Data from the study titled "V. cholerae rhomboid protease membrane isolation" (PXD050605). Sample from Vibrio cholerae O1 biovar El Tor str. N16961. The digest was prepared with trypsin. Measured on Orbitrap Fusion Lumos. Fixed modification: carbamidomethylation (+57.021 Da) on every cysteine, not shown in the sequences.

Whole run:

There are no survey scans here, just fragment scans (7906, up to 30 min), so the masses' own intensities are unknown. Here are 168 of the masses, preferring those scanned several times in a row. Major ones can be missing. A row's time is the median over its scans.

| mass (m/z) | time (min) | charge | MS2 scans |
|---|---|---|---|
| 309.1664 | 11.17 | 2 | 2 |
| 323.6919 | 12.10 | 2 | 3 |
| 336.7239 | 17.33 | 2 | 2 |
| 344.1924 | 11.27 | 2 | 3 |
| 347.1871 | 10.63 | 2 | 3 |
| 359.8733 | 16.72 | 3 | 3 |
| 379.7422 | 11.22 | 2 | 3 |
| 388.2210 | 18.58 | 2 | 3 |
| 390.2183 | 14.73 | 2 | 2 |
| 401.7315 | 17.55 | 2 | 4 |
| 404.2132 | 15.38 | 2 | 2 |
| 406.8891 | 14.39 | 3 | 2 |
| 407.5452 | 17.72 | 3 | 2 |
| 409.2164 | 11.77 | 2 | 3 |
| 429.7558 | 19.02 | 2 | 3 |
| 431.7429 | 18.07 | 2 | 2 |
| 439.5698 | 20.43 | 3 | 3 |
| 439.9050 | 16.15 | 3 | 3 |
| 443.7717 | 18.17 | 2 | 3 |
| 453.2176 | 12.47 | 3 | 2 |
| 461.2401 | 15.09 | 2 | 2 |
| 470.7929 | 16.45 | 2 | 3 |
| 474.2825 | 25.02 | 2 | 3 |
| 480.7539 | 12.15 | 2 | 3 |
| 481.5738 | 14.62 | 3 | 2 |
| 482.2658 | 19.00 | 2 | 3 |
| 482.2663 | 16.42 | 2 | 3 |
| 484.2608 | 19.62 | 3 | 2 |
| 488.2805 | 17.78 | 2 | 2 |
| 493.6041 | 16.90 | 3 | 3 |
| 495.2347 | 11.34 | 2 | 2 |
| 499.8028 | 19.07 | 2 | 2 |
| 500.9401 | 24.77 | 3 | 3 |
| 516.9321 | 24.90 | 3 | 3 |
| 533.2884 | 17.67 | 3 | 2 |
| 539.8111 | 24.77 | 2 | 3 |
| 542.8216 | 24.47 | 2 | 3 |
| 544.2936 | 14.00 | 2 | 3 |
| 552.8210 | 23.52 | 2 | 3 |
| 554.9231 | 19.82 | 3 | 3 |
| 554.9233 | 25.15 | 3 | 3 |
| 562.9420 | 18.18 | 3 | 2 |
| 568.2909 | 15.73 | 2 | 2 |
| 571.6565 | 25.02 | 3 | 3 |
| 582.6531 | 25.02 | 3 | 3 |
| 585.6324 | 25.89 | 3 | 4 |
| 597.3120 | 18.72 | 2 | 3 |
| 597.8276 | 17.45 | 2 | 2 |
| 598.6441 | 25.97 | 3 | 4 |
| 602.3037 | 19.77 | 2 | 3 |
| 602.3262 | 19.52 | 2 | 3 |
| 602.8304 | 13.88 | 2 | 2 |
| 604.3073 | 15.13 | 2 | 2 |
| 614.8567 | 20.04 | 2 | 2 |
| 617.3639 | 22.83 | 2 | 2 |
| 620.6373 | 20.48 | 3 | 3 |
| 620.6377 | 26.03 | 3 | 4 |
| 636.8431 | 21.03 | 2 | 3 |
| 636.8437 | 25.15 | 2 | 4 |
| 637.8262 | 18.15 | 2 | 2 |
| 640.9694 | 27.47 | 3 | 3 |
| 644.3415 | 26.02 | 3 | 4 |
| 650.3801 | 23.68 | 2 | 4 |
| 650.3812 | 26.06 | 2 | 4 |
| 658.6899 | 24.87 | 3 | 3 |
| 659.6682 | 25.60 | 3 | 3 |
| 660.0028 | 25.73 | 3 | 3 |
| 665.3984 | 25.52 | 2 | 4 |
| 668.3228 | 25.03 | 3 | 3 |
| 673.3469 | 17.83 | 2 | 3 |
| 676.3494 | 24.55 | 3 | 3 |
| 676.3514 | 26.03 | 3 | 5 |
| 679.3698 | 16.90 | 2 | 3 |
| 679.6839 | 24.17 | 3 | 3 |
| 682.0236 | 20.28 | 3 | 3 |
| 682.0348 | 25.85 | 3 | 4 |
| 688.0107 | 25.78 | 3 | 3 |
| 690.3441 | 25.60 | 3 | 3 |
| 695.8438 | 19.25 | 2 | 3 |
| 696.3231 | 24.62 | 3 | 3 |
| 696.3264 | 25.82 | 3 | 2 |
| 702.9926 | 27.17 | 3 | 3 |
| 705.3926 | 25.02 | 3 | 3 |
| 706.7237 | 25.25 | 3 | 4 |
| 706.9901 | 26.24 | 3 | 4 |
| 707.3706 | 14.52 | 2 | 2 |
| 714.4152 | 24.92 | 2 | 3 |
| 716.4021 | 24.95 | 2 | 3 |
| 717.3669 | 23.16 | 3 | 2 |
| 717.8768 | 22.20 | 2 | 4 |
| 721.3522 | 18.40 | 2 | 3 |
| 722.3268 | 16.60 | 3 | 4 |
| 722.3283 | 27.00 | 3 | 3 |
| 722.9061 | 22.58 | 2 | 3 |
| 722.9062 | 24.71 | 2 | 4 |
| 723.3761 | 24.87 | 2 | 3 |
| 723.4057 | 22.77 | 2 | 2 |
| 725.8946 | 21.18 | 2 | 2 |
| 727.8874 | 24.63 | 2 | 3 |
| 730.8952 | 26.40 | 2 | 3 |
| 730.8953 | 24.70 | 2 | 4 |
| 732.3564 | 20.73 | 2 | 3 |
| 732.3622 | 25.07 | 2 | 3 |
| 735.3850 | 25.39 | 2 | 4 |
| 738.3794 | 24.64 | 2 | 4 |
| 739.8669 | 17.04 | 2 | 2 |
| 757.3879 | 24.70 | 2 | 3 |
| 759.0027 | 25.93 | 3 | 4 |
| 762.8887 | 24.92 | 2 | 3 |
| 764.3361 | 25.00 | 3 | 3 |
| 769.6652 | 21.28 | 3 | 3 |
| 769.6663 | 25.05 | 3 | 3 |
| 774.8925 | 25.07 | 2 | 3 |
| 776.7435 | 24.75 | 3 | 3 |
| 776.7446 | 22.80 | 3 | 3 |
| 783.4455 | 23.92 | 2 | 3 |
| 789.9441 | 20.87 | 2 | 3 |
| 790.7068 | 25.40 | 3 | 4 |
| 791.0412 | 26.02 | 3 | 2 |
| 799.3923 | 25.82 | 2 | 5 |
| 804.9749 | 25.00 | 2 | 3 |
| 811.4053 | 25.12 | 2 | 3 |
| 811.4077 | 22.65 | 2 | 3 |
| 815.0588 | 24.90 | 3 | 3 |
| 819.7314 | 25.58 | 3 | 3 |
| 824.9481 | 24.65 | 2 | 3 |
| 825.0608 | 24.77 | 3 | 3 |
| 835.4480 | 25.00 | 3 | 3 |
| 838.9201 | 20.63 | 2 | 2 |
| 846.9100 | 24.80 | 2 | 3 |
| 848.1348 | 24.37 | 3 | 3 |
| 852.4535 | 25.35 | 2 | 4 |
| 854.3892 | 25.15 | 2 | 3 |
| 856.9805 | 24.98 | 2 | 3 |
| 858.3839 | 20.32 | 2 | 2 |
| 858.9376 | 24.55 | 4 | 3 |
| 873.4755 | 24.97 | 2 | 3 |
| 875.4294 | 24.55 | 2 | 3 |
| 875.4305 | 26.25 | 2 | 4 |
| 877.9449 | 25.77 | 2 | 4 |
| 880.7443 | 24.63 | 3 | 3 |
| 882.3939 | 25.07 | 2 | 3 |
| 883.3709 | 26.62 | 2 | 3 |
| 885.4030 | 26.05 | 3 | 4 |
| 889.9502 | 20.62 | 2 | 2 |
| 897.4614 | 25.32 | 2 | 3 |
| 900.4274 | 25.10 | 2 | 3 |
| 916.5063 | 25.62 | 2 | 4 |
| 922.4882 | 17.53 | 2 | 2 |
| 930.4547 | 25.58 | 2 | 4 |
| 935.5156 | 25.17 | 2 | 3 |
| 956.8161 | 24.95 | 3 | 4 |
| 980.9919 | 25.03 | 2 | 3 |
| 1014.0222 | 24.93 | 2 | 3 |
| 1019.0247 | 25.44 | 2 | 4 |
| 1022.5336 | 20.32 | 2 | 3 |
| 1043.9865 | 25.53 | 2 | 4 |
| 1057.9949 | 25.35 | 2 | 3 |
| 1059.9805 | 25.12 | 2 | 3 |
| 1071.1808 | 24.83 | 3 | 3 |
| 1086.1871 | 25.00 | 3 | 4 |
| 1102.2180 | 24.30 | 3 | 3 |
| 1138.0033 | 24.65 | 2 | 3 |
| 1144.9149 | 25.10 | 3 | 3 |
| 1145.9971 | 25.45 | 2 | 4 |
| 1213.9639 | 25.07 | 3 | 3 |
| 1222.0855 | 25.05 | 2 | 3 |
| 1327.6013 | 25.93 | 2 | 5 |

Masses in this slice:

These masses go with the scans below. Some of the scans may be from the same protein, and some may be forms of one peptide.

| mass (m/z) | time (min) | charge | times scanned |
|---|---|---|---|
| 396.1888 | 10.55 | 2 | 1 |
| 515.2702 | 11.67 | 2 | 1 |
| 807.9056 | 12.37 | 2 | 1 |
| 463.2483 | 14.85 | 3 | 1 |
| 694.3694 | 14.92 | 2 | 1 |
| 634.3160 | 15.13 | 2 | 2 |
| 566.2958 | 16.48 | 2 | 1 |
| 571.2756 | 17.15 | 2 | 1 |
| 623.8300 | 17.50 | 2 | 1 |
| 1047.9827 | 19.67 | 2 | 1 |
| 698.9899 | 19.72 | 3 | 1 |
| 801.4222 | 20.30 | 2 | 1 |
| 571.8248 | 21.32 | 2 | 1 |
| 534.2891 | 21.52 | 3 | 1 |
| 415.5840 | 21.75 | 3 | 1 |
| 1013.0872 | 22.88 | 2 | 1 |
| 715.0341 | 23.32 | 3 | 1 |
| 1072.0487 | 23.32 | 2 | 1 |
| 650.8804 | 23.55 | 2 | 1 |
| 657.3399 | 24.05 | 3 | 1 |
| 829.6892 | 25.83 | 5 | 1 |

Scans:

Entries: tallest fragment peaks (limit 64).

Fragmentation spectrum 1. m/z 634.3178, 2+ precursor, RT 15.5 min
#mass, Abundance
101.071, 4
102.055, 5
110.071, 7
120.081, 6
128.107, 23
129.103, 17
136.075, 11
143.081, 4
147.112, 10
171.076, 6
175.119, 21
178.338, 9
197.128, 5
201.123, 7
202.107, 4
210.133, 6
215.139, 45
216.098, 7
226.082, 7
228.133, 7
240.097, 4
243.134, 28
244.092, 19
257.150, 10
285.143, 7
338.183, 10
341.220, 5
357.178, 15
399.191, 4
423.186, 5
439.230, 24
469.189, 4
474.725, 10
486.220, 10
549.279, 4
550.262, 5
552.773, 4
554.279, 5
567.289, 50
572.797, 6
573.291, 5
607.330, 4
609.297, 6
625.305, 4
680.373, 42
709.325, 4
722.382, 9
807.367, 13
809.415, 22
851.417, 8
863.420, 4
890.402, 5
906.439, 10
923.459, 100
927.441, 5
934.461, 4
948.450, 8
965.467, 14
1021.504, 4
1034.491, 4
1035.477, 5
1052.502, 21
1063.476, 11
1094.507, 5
Best candidate: EKSLNEQTYR, medium
Source protein: Flagellar hook-associated protein 2 (fliD, Q9KQ63), if the peptide is right
Ion assignments: Q immonium = 101.07, a1 = 102.06, Y immonium = 136.08, y1 = 175.12, y2 = 338.18, internal LNE = 357.18, y3 = 439.23, y4-H2O = 549.28, y4-NH3 = 550.26, y4 = 567.29, y7-NH3 = 906.44, y7 = 923.46

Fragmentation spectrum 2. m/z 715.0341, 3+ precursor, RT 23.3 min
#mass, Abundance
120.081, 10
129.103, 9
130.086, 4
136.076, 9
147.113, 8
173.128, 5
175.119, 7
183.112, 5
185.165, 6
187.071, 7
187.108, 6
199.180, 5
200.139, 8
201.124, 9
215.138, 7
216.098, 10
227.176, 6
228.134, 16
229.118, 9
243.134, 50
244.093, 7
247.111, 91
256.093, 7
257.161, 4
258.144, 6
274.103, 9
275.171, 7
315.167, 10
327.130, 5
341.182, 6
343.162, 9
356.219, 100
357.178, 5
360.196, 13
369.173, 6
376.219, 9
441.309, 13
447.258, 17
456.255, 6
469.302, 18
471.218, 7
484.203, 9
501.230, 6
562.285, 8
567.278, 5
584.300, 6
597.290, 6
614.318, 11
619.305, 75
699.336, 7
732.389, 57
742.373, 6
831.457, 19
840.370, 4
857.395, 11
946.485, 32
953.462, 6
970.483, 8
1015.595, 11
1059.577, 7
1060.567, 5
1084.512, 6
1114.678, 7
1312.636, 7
Best candidate: ADSLNLQDLNLDVIGDATQK, very low; else ADSLNLQDLNLDVLGDATQK, very low; else ADSLNLQDLNIDVLGDATQK, very low
These differ only by I and L, which have the same mass.
Source protein: Lipoprotein (VC_A0421, Q9KME0)
Ion assignments for the leading candidate: y1-H2O = 129.10, y1-NH3 = 130.09, y1 = 147.11, internal SL-CO = 173.13, internal SL-H2O = 183.11, b2 = 187.07, internal LN-CO = 200.14, internal SL = 201.12, internal QD-CO = 216.10, internal LN = 228.13, internal DL = 229.12, internal QD = 244.09, b3-H2O = 256.09, y2-H2O = 257.16, y2-NH3 = 258.14, b3 = 274.10, y2 = 275.17, internal SLN = 315.17, internal DLN = 343.16, internal LQD = 357.18, b4-H2O = 369.17, y3 = 376.22, y4 = 447.26, internal NLQD = 471.22, b5-NH3 = 484.20, b5 = 501.23, y5 = 562.29, b6-NH3 = 597.29, b6 = 614.32, y6 = 619.31, y7 = 732.39, b7 = 742.37, y8 = 831.46, b8-NH3 = 840.37, b8 = 857.40, y9 = 946.49, b9-NH3 = 953.46, b9 = 970.48, y10 = 1059.58, b12 = 1312.64

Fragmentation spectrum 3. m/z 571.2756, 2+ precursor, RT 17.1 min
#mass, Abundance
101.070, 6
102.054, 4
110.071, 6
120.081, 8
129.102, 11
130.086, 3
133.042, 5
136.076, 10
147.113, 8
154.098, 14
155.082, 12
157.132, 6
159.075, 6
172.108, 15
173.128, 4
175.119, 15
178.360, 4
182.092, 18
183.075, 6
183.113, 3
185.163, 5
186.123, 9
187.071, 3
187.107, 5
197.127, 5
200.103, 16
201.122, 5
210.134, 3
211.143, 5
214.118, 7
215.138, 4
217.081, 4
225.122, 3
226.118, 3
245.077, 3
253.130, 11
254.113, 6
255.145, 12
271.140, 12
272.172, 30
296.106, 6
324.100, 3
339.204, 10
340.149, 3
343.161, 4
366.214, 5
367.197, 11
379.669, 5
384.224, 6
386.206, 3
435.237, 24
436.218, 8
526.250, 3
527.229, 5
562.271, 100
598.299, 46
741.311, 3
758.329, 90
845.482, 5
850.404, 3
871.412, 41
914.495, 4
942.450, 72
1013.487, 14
Best candidate: QAALCYYPR, high
Source protein: DUF4381 domain-containing protein (VC_A0173, Q9KMZ3)
Ion assignments: a1 = 101.07, C(cam) immonium = 133.04, Y immonium = 136.08, a2 = 172.11, y1 = 175.12, b2-H2O = 182.09, b2-NH3 = 183.08, b2 = 200.10, b3-H2O = 253.13, b3-NH3 = 254.11, y2-NH3 = 255.15, b3 = 271.14, y2 = 272.17, internal CY-CO = 296.11, internal CY = 324.10, b4-H2O = 366.21, b4-NH3 = 367.20, y5++ = 379.67, b4 = 384.22, y3 = 435.24, b5-NH3 = 527.23, precursor-H2O++ = 562.27, y4 = 598.30, y5 = 758.33, y6 = 871.41, y7 = 942.45, y8 = 1013.49

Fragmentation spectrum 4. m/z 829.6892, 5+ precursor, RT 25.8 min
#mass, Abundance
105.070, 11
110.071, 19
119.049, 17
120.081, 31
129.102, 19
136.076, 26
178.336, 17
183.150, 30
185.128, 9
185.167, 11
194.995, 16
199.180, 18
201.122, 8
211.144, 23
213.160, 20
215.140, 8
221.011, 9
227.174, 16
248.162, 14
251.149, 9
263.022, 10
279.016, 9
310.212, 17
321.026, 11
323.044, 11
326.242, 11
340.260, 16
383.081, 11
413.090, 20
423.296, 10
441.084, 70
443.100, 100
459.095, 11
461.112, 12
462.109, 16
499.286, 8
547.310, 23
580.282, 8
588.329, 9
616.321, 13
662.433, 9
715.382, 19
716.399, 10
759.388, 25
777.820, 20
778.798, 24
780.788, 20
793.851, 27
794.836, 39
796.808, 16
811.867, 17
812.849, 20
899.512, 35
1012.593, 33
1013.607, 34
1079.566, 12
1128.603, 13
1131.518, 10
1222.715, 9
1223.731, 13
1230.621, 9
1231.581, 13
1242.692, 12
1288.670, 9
Best candidate: no peptide assigned

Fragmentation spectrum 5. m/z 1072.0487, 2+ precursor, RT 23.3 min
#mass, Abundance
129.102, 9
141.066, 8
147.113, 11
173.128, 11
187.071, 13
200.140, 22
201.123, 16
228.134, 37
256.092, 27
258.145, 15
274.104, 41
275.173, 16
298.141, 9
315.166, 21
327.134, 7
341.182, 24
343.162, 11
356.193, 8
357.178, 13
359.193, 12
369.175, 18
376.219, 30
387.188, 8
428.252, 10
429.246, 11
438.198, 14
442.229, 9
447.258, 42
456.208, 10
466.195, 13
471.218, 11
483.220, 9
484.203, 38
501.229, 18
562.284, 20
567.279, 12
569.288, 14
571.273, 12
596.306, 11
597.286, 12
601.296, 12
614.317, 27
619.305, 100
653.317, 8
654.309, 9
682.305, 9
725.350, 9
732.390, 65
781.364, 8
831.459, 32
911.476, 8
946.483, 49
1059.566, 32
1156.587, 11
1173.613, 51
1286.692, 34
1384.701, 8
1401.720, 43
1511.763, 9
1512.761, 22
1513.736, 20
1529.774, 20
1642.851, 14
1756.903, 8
Best candidate: ADSLNLQDLNLDVIGDATQK, very low; else ADSLNLQDLNLDVLGDATQK, very low; else ADSLNLQDLNIDVLGDATQK, very low
These differ only by I and L, which have the same mass.
Source protein: Lipoprotein (VC_A0421, Q9KME0)
Ion assignments for the leading candidate: y1-H2O = 129.10, y1 = 147.11, internal SL-CO = 173.13, b2 = 187.07, internal LN-CO = 200.14, internal SL = 201.12, internal LN = 228.13, b3-H2O = 256.09, y2-NH3 = 258.15, b3 = 274.10, y2 = 275.17, internal SLN = 315.17, internal DLN = 343.16, internal NLQ = 356.19, internal LQD = 357.18, y3-NH3 = 359.19, b4-H2O = 369.18, y3 = 376.22, b4 = 387.19, internal SLNL = 428.25, y4-H2O = 429.25, internal NLDV = 442.23, y4 = 447.26, internal NLQD = 471.22, b5-H2O = 483.22, b5-NH3 = 484.20, b5 = 501.23, y5 = 562.28, b6-H2O = 596.31, b6-NH3 = 597.29, y6-H2O = 601.30, b6 = 614.32, y6 = 619.31, b7-NH3 = 725.35, y7 = 732.39, y8 = 831.46, y9 = 946.48, y10 = 1059.57, y11-NH3 = 1156.59, y11 = 1173.61, y12 = 1286.69, y13-NH3 = 1384.70, y13 = 1401.72, y14-H2O = 1511.76, y14-NH3 = 1512.76, y14 = 1529.77, y15 = 1642.85, y16 = 1756.90

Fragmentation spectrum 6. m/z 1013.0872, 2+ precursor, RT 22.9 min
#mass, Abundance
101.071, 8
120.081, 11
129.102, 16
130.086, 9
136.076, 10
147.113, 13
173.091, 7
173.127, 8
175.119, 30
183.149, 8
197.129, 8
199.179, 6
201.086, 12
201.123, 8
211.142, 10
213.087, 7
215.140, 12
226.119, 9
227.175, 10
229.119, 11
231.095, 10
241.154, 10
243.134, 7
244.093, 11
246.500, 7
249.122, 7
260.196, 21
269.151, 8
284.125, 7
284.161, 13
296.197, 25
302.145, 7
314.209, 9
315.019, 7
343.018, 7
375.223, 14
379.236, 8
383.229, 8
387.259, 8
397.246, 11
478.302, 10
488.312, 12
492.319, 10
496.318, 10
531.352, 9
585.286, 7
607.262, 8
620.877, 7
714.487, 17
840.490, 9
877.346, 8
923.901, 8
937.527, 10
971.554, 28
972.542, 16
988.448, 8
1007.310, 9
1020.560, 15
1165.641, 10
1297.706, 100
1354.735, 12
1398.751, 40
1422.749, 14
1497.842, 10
Best candidate: LLSLTVTPQTPSSAIELVR, fairly high
Source protein: DUF4381 domain-containing protein (VC_A0173, Q9KMZ3)
Ion assignments: Q immonium = 101.07, y1 = 175.12, a2 = 199.18, b2 = 227.18, b3-H2O = 296.20, b3 = 314.21, internal PSSAIE = 585.29, y9 = 971.55, y12 = 1297.71, y13 = 1398.75, y14 = 1497.84

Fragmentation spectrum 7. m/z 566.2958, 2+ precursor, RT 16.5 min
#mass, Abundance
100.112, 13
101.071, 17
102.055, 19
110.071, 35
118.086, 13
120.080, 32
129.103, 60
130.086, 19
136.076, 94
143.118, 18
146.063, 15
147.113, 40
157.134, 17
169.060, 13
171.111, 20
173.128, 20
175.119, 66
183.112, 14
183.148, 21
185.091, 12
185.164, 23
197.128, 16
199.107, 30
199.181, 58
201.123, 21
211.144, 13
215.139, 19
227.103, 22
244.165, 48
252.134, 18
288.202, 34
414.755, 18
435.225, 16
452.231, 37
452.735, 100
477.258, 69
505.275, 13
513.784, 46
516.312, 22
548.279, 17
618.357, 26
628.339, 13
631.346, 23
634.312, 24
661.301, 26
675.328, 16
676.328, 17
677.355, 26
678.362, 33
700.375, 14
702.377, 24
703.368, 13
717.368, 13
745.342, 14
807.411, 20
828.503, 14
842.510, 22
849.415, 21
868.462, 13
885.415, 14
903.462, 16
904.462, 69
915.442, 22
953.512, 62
Best candidate: no peptide assigned

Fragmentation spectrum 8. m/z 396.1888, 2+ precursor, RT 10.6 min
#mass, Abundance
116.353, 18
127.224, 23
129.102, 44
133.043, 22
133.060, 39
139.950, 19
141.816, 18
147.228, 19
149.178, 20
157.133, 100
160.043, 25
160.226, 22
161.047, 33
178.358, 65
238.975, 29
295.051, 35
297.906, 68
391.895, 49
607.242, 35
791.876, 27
Best candidate: ALKDACN, low
Source protein: DNA-binding protein HU-beta (hupB, Q9KQS9), if the peptide is right
Ion assignments: C(cam) immonium = 133.04, y1 = 133.06, a2 = 157.13, y5 = 607.24

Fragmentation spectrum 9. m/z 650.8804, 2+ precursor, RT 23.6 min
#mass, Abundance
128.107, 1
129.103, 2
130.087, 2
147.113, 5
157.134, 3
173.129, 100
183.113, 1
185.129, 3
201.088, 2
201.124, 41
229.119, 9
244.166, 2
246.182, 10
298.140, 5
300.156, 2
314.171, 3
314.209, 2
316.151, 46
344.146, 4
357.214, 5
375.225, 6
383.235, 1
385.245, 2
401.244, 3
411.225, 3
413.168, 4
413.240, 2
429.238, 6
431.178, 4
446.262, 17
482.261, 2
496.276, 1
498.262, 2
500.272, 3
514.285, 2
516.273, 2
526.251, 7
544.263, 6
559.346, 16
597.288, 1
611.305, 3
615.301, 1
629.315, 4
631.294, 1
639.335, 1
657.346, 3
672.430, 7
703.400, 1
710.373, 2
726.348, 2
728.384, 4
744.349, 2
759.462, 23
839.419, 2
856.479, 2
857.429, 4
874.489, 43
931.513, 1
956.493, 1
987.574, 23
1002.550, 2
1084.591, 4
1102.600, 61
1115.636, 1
Best candidate: AILADLGIAESVK with an M+1 precursor, very low; else IALEIGYPTPVK, very low
More than one sequence is compatible with the scan.
Source protein: Small ribosomal subunit protein uS13 (rpsM, Q9KP05), if the peptide is right
Ion assignments for the leading candidate: y1-H2O = 129.10, y1-NH3 = 130.09, y1 = 147.11, a2 = 157.13, b2 = 185.13, y2 = 246.18, y7 = 703.40, y9 = 931.51, y10 = 1002.55, y11 = 1115.64
Likely interfering peptide: SLDLDSIIAEVK (2+), giving b2 = 201.12, b3 = 316.15, y3 = 375.23, b4 = 429.24, y4 = 446.26, b5 = 544.26, y5 = 559.35, b6 = 631.29, y6 = 672.43, y7 = 759.46, y8 = 874.49, y9 = 987.57, y10 = 1102.60

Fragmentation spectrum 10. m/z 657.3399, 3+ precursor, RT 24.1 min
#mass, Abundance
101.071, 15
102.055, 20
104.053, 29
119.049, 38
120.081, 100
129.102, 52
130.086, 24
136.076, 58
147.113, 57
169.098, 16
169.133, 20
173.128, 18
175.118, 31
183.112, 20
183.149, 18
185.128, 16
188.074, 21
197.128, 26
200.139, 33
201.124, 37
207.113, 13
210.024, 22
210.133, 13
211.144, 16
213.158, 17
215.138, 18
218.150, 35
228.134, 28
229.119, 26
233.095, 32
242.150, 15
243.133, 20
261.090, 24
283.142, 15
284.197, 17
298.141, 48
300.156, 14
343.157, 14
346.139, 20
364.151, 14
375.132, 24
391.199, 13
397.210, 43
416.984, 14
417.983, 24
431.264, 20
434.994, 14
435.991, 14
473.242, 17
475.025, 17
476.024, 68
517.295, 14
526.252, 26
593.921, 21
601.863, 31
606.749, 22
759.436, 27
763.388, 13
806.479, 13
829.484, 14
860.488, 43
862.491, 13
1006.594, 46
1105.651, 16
Best candidate: FSEFLVQCVTNTLVNAK, fairly high
Source protein: D-alanine--D-alanine ligase (ddl, Q9KM17)
Ion assignments: Q immonium = 101.07, E immonium = 102.06, F immonium = 120.08, y1-H2O = 129.10, y1-NH3 = 130.09, y1 = 147.11, y2-H2O = 200.14, y2-NH3 = 201.12, a2 = 207.11, y2 = 218.15, b3-H2O = 346.14, b3 = 364.15, y4 = 431.26, y7 = 759.44, y8 = 860.49

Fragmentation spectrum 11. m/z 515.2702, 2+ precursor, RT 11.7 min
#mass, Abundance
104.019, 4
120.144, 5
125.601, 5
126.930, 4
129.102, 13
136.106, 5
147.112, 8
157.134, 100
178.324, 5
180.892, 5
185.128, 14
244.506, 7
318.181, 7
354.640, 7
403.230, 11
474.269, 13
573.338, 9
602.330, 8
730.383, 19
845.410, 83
Best candidate: AIDGAQAAANK, high
Source protein: Lipoprotein (VC_A0421, Q9KME0)
Ion assignments: y1-H2O = 129.10, y1 = 147.11, a2 = 157.13, b2 = 185.13, y4 = 403.23, y5 = 474.27, y6 = 602.33, y8 = 730.38, y9 = 845.41

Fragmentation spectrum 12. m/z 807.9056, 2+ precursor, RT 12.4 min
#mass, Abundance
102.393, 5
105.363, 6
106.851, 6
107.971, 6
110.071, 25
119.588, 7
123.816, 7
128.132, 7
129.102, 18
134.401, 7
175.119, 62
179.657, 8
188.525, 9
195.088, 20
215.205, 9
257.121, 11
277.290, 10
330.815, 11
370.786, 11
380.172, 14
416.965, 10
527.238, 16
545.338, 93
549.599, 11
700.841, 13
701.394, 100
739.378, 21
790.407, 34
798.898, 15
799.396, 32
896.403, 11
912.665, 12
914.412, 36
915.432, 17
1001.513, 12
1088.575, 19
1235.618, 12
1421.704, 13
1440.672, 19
Best candidate: HGGGAFSGKDPSKVDR, fairly high
Source protein: S-adenosylmethionine synthase (metK, Q9KUP3)
Ion assignments: H immonium = 110.07, y1 = 175.12, b2 = 195.09, b5 = 380.17, b6 = 527.24, y6 = 701.39, y15++ = 739.38, precursor-H2O++ = 798.90, b9 = 799.40, b10-H2O = 896.40, b10 = 914.41, y10 = 1088.58, y11 = 1235.62, b15 = 1440.67

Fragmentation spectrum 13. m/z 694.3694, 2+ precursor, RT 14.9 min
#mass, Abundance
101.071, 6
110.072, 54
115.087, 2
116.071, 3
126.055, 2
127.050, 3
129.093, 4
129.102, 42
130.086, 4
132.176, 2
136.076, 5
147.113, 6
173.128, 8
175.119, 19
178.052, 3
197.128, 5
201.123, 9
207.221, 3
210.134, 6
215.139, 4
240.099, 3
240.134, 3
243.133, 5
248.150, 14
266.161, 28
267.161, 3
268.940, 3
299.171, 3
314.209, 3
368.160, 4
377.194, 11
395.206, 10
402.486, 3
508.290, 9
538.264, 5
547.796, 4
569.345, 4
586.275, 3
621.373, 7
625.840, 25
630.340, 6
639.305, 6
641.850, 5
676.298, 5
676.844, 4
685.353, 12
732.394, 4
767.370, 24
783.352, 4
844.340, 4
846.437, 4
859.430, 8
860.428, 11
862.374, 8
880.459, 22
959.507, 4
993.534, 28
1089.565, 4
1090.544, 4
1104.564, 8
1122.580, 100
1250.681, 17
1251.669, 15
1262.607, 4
Best candidate: HKELIQTYAER, high
Source protein: D-alanine--D-alanine ligase (ddl, Q9KM17)
Ion assignments: Q immonium = 101.07, H immonium = 110.07, Y immonium = 136.08, y1 = 175.12, internal EL-CO = 215.14, internal EL = 243.13, b2-H2O = 248.15, b2 = 266.16, b3-H2O = 377.19, b3 = 395.21, b4 = 508.29, y4 = 538.26, b5 = 621.37, y10++ = 625.84, y5 = 639.31, precursor-H2O++ = 685.35, b6-NH3 = 732.39, y6 = 767.37, y7 = 880.46, y8 = 993.53, y9-H2O = 1104.56, y9 = 1122.58, y10 = 1250.68

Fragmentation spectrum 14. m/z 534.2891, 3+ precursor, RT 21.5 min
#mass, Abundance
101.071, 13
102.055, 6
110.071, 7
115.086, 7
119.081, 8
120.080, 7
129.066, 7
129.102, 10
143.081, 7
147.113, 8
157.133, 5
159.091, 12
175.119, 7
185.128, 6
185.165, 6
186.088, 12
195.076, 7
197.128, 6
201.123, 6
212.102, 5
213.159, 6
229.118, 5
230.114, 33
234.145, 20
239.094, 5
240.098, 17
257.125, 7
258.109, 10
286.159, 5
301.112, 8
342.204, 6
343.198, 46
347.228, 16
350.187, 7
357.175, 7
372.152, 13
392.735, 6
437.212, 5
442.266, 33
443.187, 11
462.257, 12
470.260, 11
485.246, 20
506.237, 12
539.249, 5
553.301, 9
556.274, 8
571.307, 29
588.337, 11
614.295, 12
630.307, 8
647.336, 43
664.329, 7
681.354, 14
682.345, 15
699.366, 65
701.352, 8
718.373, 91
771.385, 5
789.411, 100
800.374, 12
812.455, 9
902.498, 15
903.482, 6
Best candidate: TQLVEQIAANADISK, high
Source protein: DNA-binding protein HU-beta (hupB, Q9KQS9)
Ion assignments: Q immonium = 101.07, E immonium = 102.06, internal AA-CO = 115.09, y1-H2O = 129.10, internal AA = 143.08, y1 = 147.11, internal IA-CO = 157.13, internal IA = 185.13, internal LV-CO = 185.17, internal AN = 186.09, internal IS = 201.12, b2-H2O = 212.10, internal LV = 213.16, internal VE = 229.12, b2 = 230.11, y2 = 234.15, internal EQ-H2O = 240.10, internal AAN = 257.13, internal EQ = 258.11, internal NAD = 301.11, internal LVE = 342.20, b3 = 343.20, y3 = 347.23, internal VEQ = 357.18, internal ANAD = 372.15, b4 = 442.27, y4 = 462.26, internal QLVE = 470.26, b5-H2O = 553.30, b5 = 571.31, y6-NH3 = 630.31, y6 = 647.34, b6-H2O = 681.35, b6-NH3 = 682.35, b6 = 699.37, y7-NH3 = 701.35, y7 = 718.37, y8 = 789.41, b7 = 812.46, y9 = 902.50

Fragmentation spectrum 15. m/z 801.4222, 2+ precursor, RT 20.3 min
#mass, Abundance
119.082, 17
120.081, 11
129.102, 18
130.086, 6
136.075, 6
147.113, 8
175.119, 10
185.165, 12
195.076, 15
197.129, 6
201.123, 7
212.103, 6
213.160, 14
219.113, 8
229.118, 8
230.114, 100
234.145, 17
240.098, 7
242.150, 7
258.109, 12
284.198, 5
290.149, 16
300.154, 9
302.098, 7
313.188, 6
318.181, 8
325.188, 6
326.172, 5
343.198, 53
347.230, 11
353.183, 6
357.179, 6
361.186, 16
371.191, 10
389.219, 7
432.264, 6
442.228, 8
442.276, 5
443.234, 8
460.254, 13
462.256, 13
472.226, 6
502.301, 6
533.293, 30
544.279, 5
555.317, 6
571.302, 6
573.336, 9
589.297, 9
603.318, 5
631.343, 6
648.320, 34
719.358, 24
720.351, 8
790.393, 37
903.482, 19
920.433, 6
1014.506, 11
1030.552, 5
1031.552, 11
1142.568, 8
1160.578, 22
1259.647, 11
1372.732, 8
Relative to scan 14, this peptide measures about 0.98 Da heavier. Shared peaks include scan 14's b2, b3, y1, y2, y3 and y4. Shifted by that mass: that scan's y6 to 648.32, y7 to 719.36, y8 to 790.39, y9 to 903.48.
Best candidate: TQLVEQIAAN(+0.98)ADISK, high
Source protein: DNA-binding protein HU-beta (hupB, Q9KQS9)
Ion assignments: y1-H2O = 129.10, y1-NH3 = 130.09, y1 = 147.11, internal LV-CO = 185.17, internal IS = 201.12, b2-H2O = 212.10, internal LV = 213.16, internal VE = 229.12, b2 = 230.11, y2 = 234.15, internal EQ-H2O = 240.10, internal QL = 242.15, internal EQ = 258.11, internal ADI = 300.15, internal N(+0.98)AD = 302.10, internal QIA = 313.19, b3-H2O = 325.19, b3-NH3 = 326.17, b3 = 343.20, y3 = 347.23, internal EQI-H2O = 353.18, internal VEQ = 357.18, internal EQI = 371.19, internal EQIA = 442.23, y9-H2O++ = 443.23, y4 = 462.26, y5 = 533.29, y6 = 648.32, y7 = 719.36, y8 = 790.39, y9 = 903.48, y10-NH3 = 1014.51, y11-H2O = 1142.57, y11 = 1160.58, y12 = 1259.65, y13 = 1372.73

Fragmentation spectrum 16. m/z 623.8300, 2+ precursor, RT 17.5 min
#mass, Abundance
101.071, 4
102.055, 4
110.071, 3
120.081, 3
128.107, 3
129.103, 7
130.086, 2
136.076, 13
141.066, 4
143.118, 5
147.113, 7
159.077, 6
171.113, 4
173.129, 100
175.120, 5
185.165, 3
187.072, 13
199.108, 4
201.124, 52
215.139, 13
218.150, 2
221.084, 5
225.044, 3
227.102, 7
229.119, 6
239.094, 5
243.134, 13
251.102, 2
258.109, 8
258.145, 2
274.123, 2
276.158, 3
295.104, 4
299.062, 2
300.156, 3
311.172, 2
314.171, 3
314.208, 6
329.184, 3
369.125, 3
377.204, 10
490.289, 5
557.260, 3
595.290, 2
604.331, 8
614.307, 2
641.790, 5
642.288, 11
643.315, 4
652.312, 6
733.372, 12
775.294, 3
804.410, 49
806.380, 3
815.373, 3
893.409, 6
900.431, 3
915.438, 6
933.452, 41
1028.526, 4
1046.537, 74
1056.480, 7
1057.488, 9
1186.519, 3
Best candidate: TVLEAENLTEK, high
Source protein: D-alanine--D-alanine ligase (ddl, Q9KM17)
Ion assignments: E immonium = 102.06, y1-H2O = 129.10, y1-NH3 = 130.09, y1 = 147.11, a2 = 173.13, b2 = 201.12, internal LT = 215.14, internal LE = 243.13, y2-H2O = 258.15, y2 = 276.16, internal NLT-H2O = 311.17, internal LEA = 314.17, b3 = 314.21, internal NLT = 329.18, y3 = 377.20, y4 = 490.29, y5 = 604.33, y6 = 733.37, y7 = 804.41, y8-H2O = 915.44, y8 = 933.45, y9-H2O = 1028.53, y9 = 1046.54
Likely interfering peptide: GEAVEVPEYSYTEHTR (3+), giving y1 = 175.12, b2 = 187.07, b3 = 258.11, y5 = 643.32, y6 = 806.38, y7 = 893.41, y8 = 1056.48

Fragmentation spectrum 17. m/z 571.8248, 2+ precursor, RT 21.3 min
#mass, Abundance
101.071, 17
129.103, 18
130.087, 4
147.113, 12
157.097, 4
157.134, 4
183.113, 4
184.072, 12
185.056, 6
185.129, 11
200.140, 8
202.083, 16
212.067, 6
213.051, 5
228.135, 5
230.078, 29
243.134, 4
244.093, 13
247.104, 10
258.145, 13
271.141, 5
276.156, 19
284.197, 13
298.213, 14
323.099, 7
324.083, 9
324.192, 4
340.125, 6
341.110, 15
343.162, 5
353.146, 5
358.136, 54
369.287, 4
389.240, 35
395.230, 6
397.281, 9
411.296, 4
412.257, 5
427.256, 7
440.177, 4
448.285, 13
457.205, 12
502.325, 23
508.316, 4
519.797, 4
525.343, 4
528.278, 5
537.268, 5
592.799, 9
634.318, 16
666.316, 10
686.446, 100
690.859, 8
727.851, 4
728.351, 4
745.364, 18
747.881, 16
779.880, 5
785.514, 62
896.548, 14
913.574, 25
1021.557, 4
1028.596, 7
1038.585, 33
Best candidate: NDQVLAIIEK, high
Source protein: Lipoprotein (VC_A0421, Q9KME0)
Ion assignments: Q immonium = 101.07, y1-H2O = 129.10, y1-NH3 = 130.09, y1 = 147.11, internal LA-CO = 157.13, internal LA = 185.13, internal QV-CO = 200.14, a2 = 202.08, b2-H2O = 212.07, b2-NH3 = 213.05, internal QV = 228.14, b2 = 230.08, internal IE = 243.13, internal DQ = 244.09, y2-H2O = 258.15, y2 = 276.16, internal VLA = 284.20, internal LAI = 298.21, b3-H2O = 340.13, b3-NH3 = 341.11, internal DQV = 343.16, b3 = 358.14, y3 = 389.24, internal VLAI = 397.28, internal LAII = 411.30, internal QVLA = 412.26, internal AIIE = 427.26, b4-NH3 = 440.18, y8-H2O++ = 448.29, b4 = 457.21, y4 = 502.33, y6 = 686.45, y7 = 785.51, y8-NH3 = 896.55, y8 = 913.57, y9 = 1028.60

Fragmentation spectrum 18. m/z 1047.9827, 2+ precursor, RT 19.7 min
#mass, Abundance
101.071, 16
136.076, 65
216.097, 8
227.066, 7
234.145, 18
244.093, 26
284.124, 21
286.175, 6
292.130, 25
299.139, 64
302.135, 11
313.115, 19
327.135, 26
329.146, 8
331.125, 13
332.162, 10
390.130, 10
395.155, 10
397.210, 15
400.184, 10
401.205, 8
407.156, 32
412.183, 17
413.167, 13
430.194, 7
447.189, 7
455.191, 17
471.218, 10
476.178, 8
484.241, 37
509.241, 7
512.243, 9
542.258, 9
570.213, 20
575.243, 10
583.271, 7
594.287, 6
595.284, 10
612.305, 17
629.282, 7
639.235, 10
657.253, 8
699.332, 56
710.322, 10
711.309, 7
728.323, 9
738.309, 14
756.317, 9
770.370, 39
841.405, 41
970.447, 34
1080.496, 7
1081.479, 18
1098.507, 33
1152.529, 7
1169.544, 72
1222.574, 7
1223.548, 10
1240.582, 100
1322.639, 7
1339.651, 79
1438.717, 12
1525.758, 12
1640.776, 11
Best candidate: YYQDSVVAAQEAASQSYSK, high
Source protein: Ancillary SecYEG translocon subunit (VC_0761, Q9KTW9)
Ion assignments: Q immonium = 101.07, Y immonium = 136.08, internal SQ = 216.10, y2 = 234.15, internal QD = 244.09, internal DSV-H2O = 284.12, internal SVV = 286.18, internal YQ = 292.13, a2 = 299.14, internal DSV = 302.14, internal QDS-H2O = 313.12, b2 = 327.14, internal AQE = 329.15, internal QDS = 331.13, y3 = 397.21, internal AAQE = 400.18, internal DSVV = 401.21, internal YQD = 407.16, internal QDSV = 430.19, b3 = 455.19, y4 = 484.24, y5-H2O = 594.29, y5 = 612.31, b5-H2O = 639.24, b5 = 657.25, y6 = 699.33, a6 = 728.32, b6-H2O = 738.31, b6 = 756.32, y7 = 770.37, y8 = 841.41, y9 = 970.45, y10-H2O = 1080.50, y10-NH3 = 1081.48, y10 = 1098.51, y11 = 1169.54, y12-H2O = 1222.57, y12-NH3 = 1223.55, y12 = 1240.58, y13 = 1339.65, y14 = 1438.72, y15 = 1525.76, y16 = 1640.78

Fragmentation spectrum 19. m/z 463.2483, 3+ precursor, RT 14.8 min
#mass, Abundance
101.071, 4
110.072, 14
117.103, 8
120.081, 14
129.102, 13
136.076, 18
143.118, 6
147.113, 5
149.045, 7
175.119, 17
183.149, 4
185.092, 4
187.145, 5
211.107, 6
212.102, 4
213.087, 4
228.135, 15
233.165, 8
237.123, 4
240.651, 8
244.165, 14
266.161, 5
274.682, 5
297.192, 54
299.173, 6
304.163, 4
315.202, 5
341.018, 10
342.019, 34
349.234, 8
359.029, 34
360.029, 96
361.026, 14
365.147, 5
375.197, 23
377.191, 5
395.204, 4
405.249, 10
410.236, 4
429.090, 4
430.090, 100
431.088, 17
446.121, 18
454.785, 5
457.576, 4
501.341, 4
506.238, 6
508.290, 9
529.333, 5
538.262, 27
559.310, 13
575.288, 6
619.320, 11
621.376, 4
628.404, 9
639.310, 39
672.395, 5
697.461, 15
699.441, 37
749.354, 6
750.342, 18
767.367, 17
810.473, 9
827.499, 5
The same neutral mass as scan 13, in a different charge state and at about the same time. Shared peaks include scan 13's b2, b3, b4, b5, y1, y4, y5 and y6.
Best candidate: HKELIQTYAER, high
Source protein: D-alanine--D-alanine ligase (ddl, Q9KM17)
Ion assignments: Q immonium = 101.07, H immonium = 110.07, Y immonium = 136.08, y1 = 175.12, b2 = 266.16, y2 = 304.16, y3 = 375.20, b3-H2O = 377.19, b3 = 395.20, precursor-NH3+++ = 457.58, b4 = 508.29, y4 = 538.26, b5 = 621.38, y5 = 639.31, y6-H2O = 749.35, y6-NH3 = 750.34, y6 = 767.37
Likely interfering peptide: VQAVTLAPK (2+), giving y1 = 147.11, b2 = 228.14, y2 = 244.17, b3 = 299.17, y3 = 315.20, y5 = 529.33, y6 = 628.40, y7 = 699.44, y8 = 827.50

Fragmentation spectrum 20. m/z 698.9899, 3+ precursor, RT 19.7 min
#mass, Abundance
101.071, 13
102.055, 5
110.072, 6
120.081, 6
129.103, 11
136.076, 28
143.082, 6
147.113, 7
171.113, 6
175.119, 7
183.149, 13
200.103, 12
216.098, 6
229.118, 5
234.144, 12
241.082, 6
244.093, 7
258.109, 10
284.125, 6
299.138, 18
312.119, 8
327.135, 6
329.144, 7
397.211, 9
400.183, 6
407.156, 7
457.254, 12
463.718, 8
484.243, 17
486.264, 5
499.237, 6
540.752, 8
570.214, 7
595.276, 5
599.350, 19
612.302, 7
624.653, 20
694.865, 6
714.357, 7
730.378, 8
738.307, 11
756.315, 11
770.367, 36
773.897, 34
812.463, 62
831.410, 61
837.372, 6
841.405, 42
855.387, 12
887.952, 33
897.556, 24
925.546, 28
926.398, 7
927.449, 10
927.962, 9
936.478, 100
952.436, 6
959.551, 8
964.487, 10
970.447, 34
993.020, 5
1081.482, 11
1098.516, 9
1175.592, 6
Same neutral mass as scan 18, in a different charge state and at about the same time. Recurring here: that scan's y2, y3, y4, y5, y7, y8, y9 and y10.
Best candidate: YYQDSVVAAQEAASQSYSK, high
Source protein: Ancillary SecYEG translocon subunit (VC_0761, Q9KTW9)
Ion assignments: Q immonium = 101.07, E immonium = 102.06, y1-H2O = 129.10, Y immonium = 136.08, y1 = 147.11, y2 = 234.14, a2 = 299.14, b2 = 327.14, internal AQE = 329.14, y3 = 397.21, internal AAQE = 400.18, internal YQD = 407.16, y4 = 484.24, y10-H2O++ = 540.75, b4 = 570.21, y5-NH3 = 595.28, y5 = 612.30, b6-H2O = 738.31, b6 = 756.32, y7 = 770.37, b7-H2O = 837.37, y8 = 841.41, b7 = 855.39, y9-H2O = 952.44, y9 = 970.45, y10-NH3 = 1081.48, y10 = 1098.52

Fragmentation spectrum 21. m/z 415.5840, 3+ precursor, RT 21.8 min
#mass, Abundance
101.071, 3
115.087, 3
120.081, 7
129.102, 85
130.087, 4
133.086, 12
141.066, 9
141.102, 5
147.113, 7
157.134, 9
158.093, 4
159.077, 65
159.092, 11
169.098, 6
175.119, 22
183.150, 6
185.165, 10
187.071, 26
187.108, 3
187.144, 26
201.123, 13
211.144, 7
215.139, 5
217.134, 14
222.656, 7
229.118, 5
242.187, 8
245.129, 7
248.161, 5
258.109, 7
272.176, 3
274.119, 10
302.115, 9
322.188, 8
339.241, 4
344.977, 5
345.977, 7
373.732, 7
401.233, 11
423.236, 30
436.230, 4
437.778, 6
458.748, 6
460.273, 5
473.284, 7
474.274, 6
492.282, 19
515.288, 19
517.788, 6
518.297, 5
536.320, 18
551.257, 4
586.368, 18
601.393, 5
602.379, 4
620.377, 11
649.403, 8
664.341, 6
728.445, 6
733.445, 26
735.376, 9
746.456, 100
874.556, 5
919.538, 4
Best candidate: DAALKPLLTFR, high
Source protein: Ancillary SecYEG translocon subunit (VC_0761, Q9KTW9)
Ion assignments: F immonium = 120.08, y1-NH3 = 158.09, a2 = 159.08, y1 = 175.12, internal PL-CO = 183.15, b2 = 187.07, internal LT-CO = 187.14, internal PL = 211.14, internal LT = 215.14, internal LK = 242.19, b3 = 258.11, y2 = 322.19, internal LKP = 339.24, y6++ = 373.73, y3 = 423.24, y7++ = 437.78, y4 = 536.32, y5 = 649.40, y6-H2O = 728.45, y6 = 746.46, y7 = 874.56

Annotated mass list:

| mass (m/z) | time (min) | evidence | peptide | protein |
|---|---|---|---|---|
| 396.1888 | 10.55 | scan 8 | ALKDACN (uncertain) | hupB, if the peptide is right |
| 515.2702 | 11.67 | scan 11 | AIDGAQAAANK | Lipoprotein (Q9KME0) |
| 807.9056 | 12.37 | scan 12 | HGGGAFSGKDPSKVDR | metK |
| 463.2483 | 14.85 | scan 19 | HKELIQTYAER | ddl |
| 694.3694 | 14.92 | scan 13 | HKELIQTYAER | ddl |
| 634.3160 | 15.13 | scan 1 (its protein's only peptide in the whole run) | EKSLNEQTYR (uncertain) | fliD, if the peptide is right (rests on one peptide) |
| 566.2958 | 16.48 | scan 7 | unknown | - |
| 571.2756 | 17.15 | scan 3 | QAALCYYPR | DUF4381 domain-containing protein (Q9KMZ3) |
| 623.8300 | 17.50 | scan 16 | TVLEAENLTEK | ddl |
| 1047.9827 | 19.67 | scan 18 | YYQDSVVAAQEAASQSYSK | Ancillary SecYEG translocon subunit (Q9KTW9) |
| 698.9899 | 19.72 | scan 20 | YYQDSVVAAQEAASQSYSK | Ancillary SecYEG translocon subunit (Q9KTW9) |
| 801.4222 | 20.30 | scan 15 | TQLVEQIAAN(+0.98)ADISK | hupB |
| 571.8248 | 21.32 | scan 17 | NDQVLAIIEK | Lipoprotein (Q9KME0) |
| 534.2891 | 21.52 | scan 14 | TQLVEQIAANADISK | hupB |
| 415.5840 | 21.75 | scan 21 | DAALKPLLTFR | Ancillary SecYEG translocon subunit (Q9KTW9) |
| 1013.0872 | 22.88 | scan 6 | LLSLTVTPQTPSSAIELVR | DUF4381 domain-containing protein (Q9KMZ3) |
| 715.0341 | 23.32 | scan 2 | ADSLNLQDLNLDVIGDATQK (I or L uncertain) | Lipoprotein (Q9KME0) |
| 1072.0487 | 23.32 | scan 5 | ADSLNLQDLNLDVIGDATQK (I or L uncertain) | Lipoprotein (Q9KME0) |
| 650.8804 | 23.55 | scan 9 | AILADLGIAESVK with an M+1 precursor (only a guess) | rpsM, if the peptide is right |
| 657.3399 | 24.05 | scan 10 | FSEFLVQCVTNTLVNAK | ddl |
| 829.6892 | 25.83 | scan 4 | unknown | - |

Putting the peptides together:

- Scans 2, 5, 11 and 17: 3 peptides of Lipoprotein (VC_A0421, Q9KME0). These scans cover residues 23-33, 42-61 and 119-128 of its 141 residues.
- Scans 3 and 6: 2 peptides of DUF4381 domain-containing protein (VC_A0173, Q9KMZ3). These scans cover residues 63-90 of its 162 residues.
- Scans 10, 13, 16 and 19: 3 peptides of D-alanine--D-alanine ligase (ddl, Q9KM17). These scans cover residues 246-267 and 318-334 of its 334 residues.
- Scans 18, 20 and 21: 2 peptides of Ancillary SecYEG translocon subunit (VC_0761, Q9KTW9). These scans cover residues 41-59 and 121-131 of its 204 residues.